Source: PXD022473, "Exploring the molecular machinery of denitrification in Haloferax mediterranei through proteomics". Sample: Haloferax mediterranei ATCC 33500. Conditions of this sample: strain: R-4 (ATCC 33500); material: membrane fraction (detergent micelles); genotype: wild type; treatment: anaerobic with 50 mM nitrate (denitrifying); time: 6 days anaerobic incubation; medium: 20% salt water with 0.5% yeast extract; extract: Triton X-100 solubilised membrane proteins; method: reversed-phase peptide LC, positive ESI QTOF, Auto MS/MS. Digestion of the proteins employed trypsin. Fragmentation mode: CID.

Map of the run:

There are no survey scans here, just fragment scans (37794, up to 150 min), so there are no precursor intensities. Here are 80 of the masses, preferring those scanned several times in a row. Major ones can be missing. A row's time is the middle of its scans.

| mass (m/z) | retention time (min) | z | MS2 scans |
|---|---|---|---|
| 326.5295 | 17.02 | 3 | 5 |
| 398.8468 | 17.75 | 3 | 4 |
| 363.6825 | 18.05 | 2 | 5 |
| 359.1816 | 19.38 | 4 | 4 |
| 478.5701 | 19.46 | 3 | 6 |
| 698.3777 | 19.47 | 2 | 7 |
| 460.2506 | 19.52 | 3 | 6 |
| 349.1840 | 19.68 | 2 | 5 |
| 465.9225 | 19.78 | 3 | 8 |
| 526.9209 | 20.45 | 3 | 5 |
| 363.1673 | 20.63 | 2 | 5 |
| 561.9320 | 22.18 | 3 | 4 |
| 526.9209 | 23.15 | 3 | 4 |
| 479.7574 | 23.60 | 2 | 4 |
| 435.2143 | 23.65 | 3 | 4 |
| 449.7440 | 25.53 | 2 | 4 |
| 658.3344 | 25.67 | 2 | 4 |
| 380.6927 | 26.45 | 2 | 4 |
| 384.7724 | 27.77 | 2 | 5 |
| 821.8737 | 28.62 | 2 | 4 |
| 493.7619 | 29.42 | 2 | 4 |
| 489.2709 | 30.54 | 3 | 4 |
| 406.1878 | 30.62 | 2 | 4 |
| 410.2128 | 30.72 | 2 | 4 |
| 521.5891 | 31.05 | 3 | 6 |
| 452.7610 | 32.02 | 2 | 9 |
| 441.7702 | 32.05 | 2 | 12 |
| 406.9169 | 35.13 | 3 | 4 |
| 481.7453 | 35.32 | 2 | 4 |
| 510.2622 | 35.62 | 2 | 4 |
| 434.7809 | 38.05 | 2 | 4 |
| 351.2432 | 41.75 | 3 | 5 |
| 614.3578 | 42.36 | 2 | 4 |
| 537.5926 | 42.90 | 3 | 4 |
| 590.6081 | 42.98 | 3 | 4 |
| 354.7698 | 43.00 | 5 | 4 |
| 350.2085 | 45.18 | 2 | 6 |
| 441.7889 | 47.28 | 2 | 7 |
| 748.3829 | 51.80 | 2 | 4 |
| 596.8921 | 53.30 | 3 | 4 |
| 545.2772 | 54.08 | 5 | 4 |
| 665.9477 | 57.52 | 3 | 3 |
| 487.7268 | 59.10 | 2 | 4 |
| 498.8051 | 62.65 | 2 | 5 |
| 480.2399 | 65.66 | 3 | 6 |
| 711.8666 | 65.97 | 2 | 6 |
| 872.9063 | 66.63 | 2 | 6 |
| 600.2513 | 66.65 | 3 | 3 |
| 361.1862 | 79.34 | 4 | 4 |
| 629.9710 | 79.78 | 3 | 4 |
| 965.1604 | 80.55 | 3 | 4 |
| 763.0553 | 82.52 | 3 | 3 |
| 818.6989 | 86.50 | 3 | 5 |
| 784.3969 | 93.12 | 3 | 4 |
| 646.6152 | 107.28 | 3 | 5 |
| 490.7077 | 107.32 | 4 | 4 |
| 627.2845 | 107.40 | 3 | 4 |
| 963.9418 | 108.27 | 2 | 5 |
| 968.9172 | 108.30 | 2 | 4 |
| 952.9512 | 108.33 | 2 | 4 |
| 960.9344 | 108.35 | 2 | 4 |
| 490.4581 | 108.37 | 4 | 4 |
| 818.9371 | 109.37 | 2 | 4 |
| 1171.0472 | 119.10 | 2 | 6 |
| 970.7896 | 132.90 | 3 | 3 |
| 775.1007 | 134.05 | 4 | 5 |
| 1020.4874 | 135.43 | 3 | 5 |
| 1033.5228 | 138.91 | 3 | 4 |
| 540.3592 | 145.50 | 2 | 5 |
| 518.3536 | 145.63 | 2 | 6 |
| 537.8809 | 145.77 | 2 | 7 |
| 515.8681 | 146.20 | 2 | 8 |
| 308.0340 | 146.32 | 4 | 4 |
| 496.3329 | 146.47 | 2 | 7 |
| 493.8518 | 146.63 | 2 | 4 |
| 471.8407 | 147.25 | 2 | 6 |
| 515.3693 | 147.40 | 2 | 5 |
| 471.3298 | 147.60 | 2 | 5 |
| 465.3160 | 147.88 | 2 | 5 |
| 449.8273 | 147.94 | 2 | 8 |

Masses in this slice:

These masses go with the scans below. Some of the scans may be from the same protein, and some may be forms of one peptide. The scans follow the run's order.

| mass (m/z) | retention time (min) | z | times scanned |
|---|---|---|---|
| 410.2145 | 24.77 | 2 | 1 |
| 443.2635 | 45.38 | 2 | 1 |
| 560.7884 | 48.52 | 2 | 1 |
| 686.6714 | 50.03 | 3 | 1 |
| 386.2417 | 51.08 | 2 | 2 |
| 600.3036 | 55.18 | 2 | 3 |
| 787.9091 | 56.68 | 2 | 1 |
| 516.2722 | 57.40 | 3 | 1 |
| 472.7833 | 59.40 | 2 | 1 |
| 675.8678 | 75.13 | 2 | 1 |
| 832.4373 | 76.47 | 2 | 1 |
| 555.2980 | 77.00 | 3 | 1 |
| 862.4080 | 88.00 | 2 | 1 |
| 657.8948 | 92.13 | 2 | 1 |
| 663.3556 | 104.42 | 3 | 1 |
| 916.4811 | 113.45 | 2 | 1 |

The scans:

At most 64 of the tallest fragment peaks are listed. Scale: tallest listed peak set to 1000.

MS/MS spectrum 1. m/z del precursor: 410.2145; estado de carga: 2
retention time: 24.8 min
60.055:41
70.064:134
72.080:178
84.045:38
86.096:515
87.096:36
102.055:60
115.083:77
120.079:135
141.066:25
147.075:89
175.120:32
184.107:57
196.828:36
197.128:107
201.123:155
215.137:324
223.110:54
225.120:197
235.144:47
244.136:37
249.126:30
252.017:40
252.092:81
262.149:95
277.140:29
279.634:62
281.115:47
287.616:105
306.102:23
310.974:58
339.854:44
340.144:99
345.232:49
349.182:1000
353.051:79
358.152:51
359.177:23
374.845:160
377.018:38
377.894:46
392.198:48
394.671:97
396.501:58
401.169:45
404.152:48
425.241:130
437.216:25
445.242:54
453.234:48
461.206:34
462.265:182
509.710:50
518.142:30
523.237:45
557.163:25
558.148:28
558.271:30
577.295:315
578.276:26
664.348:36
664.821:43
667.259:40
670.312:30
Ranking:
#1 ELDISSR [0.85]
Interpreted peaks: {"y(1)": 175.120, "y(2)": 262.149, "y(3)": 349.182, "y(4)": 462.265, "y(5)": 577.295, "b(5)": 558.271, "y(2)-H2O": 244.136, "y(4)-NH3": 445.242, "b(2)-H2O": 225.120, "b(3)-H2O": 340.144, "b(4)-H2O": 453.234, "a(1)": 102.055, "a(2)": 215.137, "internal-IS": 201.123, "immonium E-H2O": 84.045, "immonium L/I": 86.096}

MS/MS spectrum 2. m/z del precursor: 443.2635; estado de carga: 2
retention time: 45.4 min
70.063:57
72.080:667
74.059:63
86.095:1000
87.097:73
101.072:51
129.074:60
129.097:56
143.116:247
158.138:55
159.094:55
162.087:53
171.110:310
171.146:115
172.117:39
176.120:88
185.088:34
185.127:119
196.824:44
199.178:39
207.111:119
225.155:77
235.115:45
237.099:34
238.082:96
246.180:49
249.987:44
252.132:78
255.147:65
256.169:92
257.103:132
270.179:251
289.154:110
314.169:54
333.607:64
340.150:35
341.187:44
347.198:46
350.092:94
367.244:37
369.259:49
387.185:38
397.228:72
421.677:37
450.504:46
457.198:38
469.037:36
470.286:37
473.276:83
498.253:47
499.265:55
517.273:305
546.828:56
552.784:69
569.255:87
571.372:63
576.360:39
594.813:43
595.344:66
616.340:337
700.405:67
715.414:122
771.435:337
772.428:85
Ranking:
#1 GLVVLDNR [0.80]
Interpreted peaks: {"y(4)": 517.273, "y(5)": 616.340, "y(6)": 715.414, "b(2)": 171.110, "b(3)": 270.179, "y(4)-H2O": 499.265, "a(2)": 143.116, "immonium V": 72.080, "immonium L/I": 86.095, "immonium L/I 13C": 87.097}

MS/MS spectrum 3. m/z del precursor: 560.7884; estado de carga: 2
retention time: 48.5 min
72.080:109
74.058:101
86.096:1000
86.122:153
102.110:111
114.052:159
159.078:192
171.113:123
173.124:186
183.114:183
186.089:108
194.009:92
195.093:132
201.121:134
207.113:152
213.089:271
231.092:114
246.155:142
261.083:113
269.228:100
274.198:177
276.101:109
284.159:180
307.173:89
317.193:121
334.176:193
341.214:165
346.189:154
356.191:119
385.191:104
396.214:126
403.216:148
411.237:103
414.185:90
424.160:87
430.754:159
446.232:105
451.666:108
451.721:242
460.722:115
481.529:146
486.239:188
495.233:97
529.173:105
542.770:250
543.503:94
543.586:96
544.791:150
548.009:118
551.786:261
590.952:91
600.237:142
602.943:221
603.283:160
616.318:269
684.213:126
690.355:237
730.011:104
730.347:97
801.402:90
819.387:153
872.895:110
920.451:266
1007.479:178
Ranking:
#1 LSTEMLEAAR [0.99]
Interpreted peaks: {"y(2)": 246.155, "y(3)": 317.193, "y(4)": 446.232, "y(6)": 690.355, "y(7)": 819.387, "y(8)": 920.451, "y(8) 2+": 460.722, "y(9)": 1007.479, "b(2)": 201.121, "y(7)-H2O": 801.402, "y(8)-H2O 2+": 451.721, "y(9)-H2O 2+": 495.233, "b(2)-H2O": 183.114, "b(3)-H2O": 284.159, "a(2)": 173.124, "precursor-H2O 2+": 551.786, "immonium L/I": 86.096}

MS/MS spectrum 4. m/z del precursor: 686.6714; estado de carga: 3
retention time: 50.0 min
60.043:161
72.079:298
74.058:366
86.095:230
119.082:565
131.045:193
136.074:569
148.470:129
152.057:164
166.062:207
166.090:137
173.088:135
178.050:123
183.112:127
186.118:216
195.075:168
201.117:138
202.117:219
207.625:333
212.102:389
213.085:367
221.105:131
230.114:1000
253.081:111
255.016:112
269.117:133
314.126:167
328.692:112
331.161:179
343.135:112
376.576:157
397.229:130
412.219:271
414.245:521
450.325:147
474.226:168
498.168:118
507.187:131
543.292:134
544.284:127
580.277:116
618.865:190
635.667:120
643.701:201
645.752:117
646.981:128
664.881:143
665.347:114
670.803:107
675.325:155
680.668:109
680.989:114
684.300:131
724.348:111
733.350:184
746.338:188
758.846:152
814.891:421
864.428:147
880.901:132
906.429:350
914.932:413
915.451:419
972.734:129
Ranking:
#1 TQTVYSGHTTYYLEPAAR [0.90]
Interpreted peaks: {"y(4)": 414.245, "y(4) 2+": 207.625, "y(5)": 543.292, "y(6) 2+": 328.692, "y(13) 2+": 733.350, "y(14) 2+": 814.891, "y(15) 2+": 864.428, "y(16) 2+": 914.932, "b(2)": 230.114, "b(3)": 331.161, "y(13)-H2O 2+": 724.348, "y(16)-NH3 2+": 906.429, "b(2)-H2O": 212.102, "b(2)-NH3": 213.085, "b(4)-H2O": 412.219, "a(2)": 202.117, "precursor-H2O 3+": 680.668, "precursor-NH3 3+": 680.989, "immonium S": 60.043, "immonium V": 72.079, "immonium L/I": 86.095, "immonium Y": 136.074}

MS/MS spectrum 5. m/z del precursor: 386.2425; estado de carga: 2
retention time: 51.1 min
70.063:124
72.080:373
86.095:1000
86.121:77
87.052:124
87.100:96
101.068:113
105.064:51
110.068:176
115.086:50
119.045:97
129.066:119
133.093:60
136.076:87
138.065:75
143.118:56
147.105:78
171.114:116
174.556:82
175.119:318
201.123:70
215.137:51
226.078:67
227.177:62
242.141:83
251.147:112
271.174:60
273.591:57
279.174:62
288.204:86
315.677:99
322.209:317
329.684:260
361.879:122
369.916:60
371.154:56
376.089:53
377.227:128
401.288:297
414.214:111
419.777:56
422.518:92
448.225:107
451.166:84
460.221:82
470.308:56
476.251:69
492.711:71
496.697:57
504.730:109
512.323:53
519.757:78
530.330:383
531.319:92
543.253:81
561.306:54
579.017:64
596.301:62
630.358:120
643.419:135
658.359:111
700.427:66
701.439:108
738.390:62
Ranking:
#1 AGLELIR [0.99]
Interpreted peaks: {"y(1)": 175.119, "y(2)": 288.204, "y(3)": 401.288, "y(4)": 530.330, "y(5)": 643.419, "y(5) 2+": 322.209, "y(6)": 700.427, "b(2)": 129.066, "y(2)-NH3": 271.174, "y(4)-H2O": 512.323, "immonium L/I": 86.095}

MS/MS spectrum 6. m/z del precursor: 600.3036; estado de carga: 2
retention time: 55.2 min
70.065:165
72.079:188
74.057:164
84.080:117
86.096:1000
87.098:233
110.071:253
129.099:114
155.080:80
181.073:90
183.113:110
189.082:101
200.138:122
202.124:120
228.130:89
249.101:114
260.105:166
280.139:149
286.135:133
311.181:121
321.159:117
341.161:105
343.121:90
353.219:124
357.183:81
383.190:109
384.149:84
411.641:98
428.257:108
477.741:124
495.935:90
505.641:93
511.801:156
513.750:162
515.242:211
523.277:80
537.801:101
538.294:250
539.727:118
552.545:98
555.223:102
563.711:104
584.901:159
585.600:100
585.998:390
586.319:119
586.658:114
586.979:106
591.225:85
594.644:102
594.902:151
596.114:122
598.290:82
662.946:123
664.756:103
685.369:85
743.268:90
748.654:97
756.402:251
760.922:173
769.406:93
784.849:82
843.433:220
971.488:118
Ranking:
#1 LDGASAFTVYR [0.99]
Interpreted peaks: {"y(4)": 538.294, "y(5)": 685.369, "y(6)": 756.402, "y(7)": 843.433, "y(9)": 971.488, "b(3)": 286.135, "b(4)": 357.183, "b(6)": 515.242, "y(2)-NH3": 321.159, "y(9)-NH3 2+": 477.741, "immonium V": 72.079, "immonium L/I": 86.096, "immonium L/I 13C": 87.098}

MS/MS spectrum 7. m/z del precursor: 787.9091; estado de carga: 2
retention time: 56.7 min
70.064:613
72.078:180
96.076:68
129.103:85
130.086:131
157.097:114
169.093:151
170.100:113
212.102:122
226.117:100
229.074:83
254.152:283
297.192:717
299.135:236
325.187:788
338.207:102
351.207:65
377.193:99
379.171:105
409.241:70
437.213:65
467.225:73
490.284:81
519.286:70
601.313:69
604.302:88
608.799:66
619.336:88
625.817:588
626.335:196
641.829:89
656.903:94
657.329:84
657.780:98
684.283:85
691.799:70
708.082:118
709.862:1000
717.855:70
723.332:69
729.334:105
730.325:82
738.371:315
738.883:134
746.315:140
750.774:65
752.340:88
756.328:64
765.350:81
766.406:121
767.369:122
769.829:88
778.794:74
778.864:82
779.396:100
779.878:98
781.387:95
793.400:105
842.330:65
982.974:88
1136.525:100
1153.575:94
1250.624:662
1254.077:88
Ranking:
#1 VGPAPNSGLYEITEK [0.99]
Interpreted peaks: {"y(4)": 490.284, "y(5)": 619.336, "y(10)": 1153.575, "y(11)": 1250.624, "y(11) 2+": 625.817, "y(13) 2+": 709.862, "y(14) 2+": 738.371, "b(2)": 157.097, "b(3)": 254.152, "b(4)": 325.187, "y(1)-NH3": 130.086, "y(5)-H2O": 601.313, "a(2)": 129.103, "a(4)": 297.192, "precursor-NH3 2+": 779.396, "internal-PN": 212.102, "internal-GPA": 226.117, "internal-PNS": 299.135, "internal-PAPNS": 467.225, "immonium P": 70.064}

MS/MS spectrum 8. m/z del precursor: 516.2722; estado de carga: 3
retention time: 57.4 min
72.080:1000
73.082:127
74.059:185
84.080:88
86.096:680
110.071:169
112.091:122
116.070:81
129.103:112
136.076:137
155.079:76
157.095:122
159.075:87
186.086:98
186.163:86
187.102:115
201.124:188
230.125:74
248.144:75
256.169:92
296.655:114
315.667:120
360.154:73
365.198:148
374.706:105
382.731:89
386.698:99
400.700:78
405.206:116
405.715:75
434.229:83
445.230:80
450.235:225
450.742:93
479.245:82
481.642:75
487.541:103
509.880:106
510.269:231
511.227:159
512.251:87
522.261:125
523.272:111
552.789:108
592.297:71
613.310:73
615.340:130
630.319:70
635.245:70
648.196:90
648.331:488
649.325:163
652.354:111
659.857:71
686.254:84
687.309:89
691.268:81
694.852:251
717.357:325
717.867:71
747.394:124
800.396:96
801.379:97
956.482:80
Ranking:
#1 TGLDHYLVGSVTER [0.99]
Interpreted peaks: {"y(3)": 405.206, "y(6)": 648.331, "y(7)": 747.394, "b(2)": 159.075, "b(6)": 687.309, "b(7)": 800.396, "b(7) 2+": 400.700, "b(8) 2+": 450.235, "b(9)": 956.482, "b(10) 2+": 522.261, "y(6)-H2O": 630.319, "y(6)-H2O 2+": 315.667, "y(7)-H2O 2+": 365.198, "b(12)-H2O 2+": 613.310, "a(1)": 74.059, "precursor-H2O 3+": 510.269, "internal-VT": 201.124, "immonium V": 72.080, "immonium L/I": 86.096, "immonium H": 110.071, "immonium Y": 136.076}

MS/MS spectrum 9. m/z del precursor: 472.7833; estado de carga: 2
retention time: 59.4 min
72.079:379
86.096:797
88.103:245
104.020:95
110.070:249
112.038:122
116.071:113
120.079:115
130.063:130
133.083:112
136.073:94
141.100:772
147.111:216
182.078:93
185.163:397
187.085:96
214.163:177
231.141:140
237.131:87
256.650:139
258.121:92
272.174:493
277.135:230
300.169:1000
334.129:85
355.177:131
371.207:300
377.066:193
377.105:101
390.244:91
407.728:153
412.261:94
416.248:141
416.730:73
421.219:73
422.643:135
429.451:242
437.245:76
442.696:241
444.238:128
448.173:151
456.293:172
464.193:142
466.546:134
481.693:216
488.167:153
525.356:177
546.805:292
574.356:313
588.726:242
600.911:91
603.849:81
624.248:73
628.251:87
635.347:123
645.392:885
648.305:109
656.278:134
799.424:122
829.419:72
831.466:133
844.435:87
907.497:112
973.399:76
Ranking:
#1 LWAIVNTK [0.95]
Interpreted peaks: {"y(1)": 147.111, "y(4) 2+": 231.141, "y(5)": 574.356, "y(6)": 645.392, "y(7)": 831.466, "y(7) 2+": 416.248, "b(2)": 300.169, "b(3)": 371.207, "y(4)-NH3": 444.238, "y(7)-NH3 2+": 407.728, "a(2)": 272.174, "immonium V": 72.079, "immonium L/I": 86.096}

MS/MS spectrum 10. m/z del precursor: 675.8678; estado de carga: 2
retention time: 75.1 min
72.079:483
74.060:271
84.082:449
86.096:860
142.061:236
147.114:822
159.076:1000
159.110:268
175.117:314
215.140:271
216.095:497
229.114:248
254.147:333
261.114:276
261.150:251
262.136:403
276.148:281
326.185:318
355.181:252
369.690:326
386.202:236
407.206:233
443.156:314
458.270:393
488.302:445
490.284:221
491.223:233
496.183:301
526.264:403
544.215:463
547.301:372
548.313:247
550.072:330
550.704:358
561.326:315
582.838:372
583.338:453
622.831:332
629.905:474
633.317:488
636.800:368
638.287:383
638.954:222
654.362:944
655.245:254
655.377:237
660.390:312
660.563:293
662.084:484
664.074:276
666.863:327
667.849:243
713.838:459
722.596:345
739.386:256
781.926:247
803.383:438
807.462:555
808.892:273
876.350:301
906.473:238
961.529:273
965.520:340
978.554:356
Ranking:
#1 NTAVNLSYILDK [0.90]
Interpreted peaks: {"y(1)": 147.114, "y(2)": 262.136, "y(4)": 488.302, "y(8)": 965.520, "b(2)": 216.095, "b(4)": 386.202, "precursor-H2O 2+": 666.863, "immonium V": 72.079, "immonium T": 74.060, "immonium L/I": 86.096}

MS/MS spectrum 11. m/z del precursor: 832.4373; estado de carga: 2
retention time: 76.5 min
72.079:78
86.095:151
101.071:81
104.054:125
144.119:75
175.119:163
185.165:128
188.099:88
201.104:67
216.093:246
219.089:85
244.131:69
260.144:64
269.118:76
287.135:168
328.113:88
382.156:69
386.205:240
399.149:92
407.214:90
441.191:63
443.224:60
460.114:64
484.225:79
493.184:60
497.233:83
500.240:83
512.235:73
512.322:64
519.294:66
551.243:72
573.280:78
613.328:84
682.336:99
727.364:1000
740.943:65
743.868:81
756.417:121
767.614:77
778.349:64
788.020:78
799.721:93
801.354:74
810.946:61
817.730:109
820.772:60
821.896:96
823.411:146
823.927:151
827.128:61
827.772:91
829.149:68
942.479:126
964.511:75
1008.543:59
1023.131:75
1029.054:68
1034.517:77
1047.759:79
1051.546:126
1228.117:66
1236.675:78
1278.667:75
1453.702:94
Ranking:
#1 NTAVNLSYILDK(carb)NR [0.35]
Interpreted peaks: {"y(1)": 175.119, "y(7)": 964.511, "y(8)": 1051.546, "y(10)": 1278.667, "b(2)": 216.093, "b(3)": 287.135, "b(4)": 386.205, "b(5)": 500.240, "b(6)": 613.328, "y(8)-NH3": 1034.517, "b(3)-H2O": 269.118, "b(7)-H2O": 682.336, "a(2)": 188.099, "precursor-NH3 2+": 823.927, "immonium V": 72.079, "immonium L/I": 86.095}

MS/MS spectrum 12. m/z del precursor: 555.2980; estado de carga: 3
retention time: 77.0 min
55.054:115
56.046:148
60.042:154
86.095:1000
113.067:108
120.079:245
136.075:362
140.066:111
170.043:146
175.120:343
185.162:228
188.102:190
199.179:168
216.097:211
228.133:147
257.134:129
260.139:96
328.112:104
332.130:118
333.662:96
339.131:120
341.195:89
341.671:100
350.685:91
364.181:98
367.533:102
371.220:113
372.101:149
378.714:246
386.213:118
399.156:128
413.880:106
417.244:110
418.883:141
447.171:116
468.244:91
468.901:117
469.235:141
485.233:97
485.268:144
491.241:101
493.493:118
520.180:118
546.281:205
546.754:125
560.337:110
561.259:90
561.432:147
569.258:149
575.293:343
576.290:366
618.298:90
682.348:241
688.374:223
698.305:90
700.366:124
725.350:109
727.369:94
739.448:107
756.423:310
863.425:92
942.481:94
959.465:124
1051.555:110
Ranking:
#1 NTAVNLSYILDK(carb)NR [0.90]
Interpreted peaks: {"y(1)": 175.120, "y(4)": 575.293, "y(5)": 688.374, "y(8)": 1051.555, "b(2)": 216.097, "b(7)": 700.366, "b(8)": 863.425, "b(7)-H2O": 682.348, "a(2)": 188.102, "immonium L/I": 86.095, "immonium Y": 136.075}

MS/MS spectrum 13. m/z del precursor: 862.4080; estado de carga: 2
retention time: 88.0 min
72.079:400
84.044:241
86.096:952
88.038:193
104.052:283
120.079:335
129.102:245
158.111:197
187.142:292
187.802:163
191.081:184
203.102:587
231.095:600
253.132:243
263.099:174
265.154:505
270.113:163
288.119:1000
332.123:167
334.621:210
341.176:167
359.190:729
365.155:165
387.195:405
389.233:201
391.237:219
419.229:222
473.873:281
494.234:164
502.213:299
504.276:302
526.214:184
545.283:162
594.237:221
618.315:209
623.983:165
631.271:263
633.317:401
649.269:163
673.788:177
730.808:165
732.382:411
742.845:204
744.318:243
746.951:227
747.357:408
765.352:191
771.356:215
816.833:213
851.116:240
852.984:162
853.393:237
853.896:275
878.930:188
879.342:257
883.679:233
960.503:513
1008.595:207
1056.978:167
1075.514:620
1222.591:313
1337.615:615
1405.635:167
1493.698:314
Ranking:
#1 TEGVDFDDLVESELR [0.99]
Interpreted peaks: {"y(4)": 504.276, "y(5)": 633.317, "y(6)": 732.382, "y(8)": 960.503, "y(9)": 1075.514, "y(10)": 1222.591, "y(11)": 1337.615, "y(13)": 1493.698, "y(13) 2+": 747.357, "b(2)": 231.095, "b(3)": 288.119, "b(4)": 387.195, "b(5)": 502.213, "b(8)": 879.342, "b(3)-H2O": 270.113, "b(6)-H2O": 631.271, "a(2)": 203.102, "a(4)": 359.190, "precursor-H2O 2+": 853.393, "precursor-NH3 2+": 853.896, "immonium V": 72.079, "immonium E-H2O": 84.044, "immonium L/I": 86.096, "immonium D": 88.038, "immonium F": 120.079}

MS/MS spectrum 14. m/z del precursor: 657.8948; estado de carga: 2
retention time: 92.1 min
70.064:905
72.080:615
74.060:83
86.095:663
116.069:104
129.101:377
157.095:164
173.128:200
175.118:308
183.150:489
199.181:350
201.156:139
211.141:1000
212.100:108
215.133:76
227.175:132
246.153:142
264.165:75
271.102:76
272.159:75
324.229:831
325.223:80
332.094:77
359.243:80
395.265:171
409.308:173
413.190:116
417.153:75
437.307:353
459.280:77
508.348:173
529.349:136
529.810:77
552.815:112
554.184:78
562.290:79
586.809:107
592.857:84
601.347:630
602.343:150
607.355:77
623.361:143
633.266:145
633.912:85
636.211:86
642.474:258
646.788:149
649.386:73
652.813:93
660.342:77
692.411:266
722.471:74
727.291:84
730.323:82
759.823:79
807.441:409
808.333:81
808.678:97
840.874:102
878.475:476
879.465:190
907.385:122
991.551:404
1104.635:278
Ranking:
#1 LPILADYGLLAR [0.99]
Interpreted peaks: {"y(1)": 175.118, "y(2)": 246.153, "y(3)": 359.243, "y(5)": 529.349, "y(6)": 692.411, "y(7)": 807.441, "y(8)": 878.475, "y(9)": 991.551, "y(10)": 1104.635, "y(10) 2+": 552.815, "y(11) 2+": 601.347, "b(2)": 211.141, "b(3)": 324.229, "b(4)": 437.307, "b(5)": 508.348, "a(2)": 183.150, "precursor-NH3 2+": 649.386, "internal-IL-CO": 199.181, "internal-IL": 227.175, "internal-PILA": 395.265, "immonium P": 70.064, "immonium L/I": 86.095}

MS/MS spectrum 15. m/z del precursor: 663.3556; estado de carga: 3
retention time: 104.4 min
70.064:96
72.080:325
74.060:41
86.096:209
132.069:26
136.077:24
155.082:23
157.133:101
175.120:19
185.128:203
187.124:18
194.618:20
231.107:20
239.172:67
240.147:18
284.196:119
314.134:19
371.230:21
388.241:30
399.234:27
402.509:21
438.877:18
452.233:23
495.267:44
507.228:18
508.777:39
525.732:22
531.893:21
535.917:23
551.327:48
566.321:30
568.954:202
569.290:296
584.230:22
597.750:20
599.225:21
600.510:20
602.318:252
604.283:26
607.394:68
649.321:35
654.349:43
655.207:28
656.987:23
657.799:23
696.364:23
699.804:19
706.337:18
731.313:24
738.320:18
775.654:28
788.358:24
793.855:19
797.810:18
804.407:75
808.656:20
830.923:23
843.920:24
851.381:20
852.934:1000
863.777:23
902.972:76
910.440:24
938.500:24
Ranking:
#1 LAVPTDFDILEALSDGRR [0.90]
Interpreted peaks: {"y(1)": 175.120, "y(3)": 388.241, "y(8) 2+": 452.233, "y(9) 2+": 508.777, "y(12) 2+": 696.364, "y(14) 2+": 804.407, "y(15) 2+": 852.934, "y(15) 3+": 568.954, "b(2)": 185.128, "b(3)": 284.196, "y(15)-H2O 2+": 843.920, "a(2)": 157.133, "internal-PTD": 314.134, "immonium P": 70.064, "immonium V": 72.080, "immonium T": 74.060, "immonium L/I": 86.096, "y(15) 3+ 13C": 569.290}

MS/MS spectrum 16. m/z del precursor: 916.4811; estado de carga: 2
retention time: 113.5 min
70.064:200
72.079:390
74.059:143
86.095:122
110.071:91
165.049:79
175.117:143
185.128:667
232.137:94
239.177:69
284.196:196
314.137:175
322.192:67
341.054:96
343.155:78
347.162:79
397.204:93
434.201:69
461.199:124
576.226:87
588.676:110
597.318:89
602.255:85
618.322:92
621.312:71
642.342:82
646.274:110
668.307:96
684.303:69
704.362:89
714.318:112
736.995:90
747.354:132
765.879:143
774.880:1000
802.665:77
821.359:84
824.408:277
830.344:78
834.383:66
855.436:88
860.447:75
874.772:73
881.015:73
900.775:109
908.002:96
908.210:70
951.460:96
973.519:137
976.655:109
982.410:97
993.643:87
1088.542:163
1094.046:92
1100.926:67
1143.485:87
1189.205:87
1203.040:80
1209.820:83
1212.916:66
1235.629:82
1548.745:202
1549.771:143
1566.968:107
Against scan 15, this peptide measures about 156.10 Da lighter. Recurring here: that scan's b(2), b(3) and y(1). Moved by the same mass, divided by the ion's charge: that scan's y(3) to 232.137 (y(2) here), y(15) 2+ to 774.880 (y(14) 2+ here).
Ranking:
#1 LAVPTDFDILEALSDGR [0.99]
Interpreted peaks: {"y(1)": 175.117, "y(2)": 232.137, "y(3)": 347.162, "y(4)": 434.201, "y(6)": 618.322, "y(7)": 747.354, "y(8)": 860.447, "y(9)": 973.519, "y(10)": 1088.542, "y(11)": 1235.629, "y(14)": 1548.745, "y(14) 2+": 774.880, "y(15) 2+": 824.408, "b(2)": 185.128, "b(3)": 284.196, "b(6)": 597.318, "y(14)-H2O 2+": 765.879, "internal-PTDF": 461.199, "internal-PTDFD": 576.226, "immonium P": 70.064, "immonium V": 72.079, "immonium T": 74.059, "immonium L/I": 86.095}

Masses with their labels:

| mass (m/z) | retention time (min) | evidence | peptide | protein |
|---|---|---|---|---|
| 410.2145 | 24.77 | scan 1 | ELDISSR | cinR |
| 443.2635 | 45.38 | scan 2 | GLVVLDNR (uncertain) | ArsR family transcriptional regulator (I3R6D7), if the peptide is right |
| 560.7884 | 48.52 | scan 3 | LSTEMLEAAR | ugpE |
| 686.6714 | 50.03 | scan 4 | TQTVYSGHTTYYLEPAAR | cinR |
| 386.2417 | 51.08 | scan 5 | AGLELIR | cinR |
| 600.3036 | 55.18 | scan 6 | LDGASAFTVYR | ugpE |
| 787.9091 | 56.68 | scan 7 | VGPAPNSGLYEITEK | ArsR family transcriptional regulator (I3R6D7) |
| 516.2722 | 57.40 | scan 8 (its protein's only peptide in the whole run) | TGLDHYLVGSVTER | uspA (rests on one peptide) |
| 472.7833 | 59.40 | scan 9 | LWAIVNTK | ugpE |
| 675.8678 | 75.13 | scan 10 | NTAVNLSYILDK | ArsR family transcriptional regulator (I3R6D7) |
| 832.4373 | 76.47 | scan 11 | NTAVNLSYILDK(carb)NR (only a guess) | ArsR family transcriptional regulator (I3R6D7), if the peptide is right |
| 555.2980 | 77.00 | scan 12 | NTAVNLSYILDK(carb)NR | ArsR family transcriptional regulator (I3R6D7) |
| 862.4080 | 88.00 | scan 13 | TEGVDFDDLVESELR | ArsR family transcriptional regulator (I3R6D7) |
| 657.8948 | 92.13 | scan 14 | LPILADYGLLAR | ArsR family transcriptional regulator (I3R6D7) |
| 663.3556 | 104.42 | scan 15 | LAVPTDFDILEALSDGRR | ArsR family transcriptional regulator (I3R6D7) |
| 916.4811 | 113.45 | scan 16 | LAVPTDFDILEALSDGR | ArsR family transcriptional regulator (I3R6D7) |

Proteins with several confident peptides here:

- Scans 1, 4 and 5: 3 peptides of MarR family transcriptional regulator (cinR, I3R3K4). These scans cover residues 16-22, 35-41 and 59-76 of its 117 residues.
- Scans 3, 6 and 9: 3 peptides of ABC transporter permease (ugpE, I3R8K4). These scans cover residues 142-149 and 208-228 of its 319 residues.
- Scans 7, 10, 12, 13, 14, 15 and 16: 7 peptides of ArsR family transcriptional regulator (HFX_2106, I3R6D7). These scans cover residues 3-34, 41-67 and 80-94 of its 104 residues. Scans 2 and 11 may belong here too.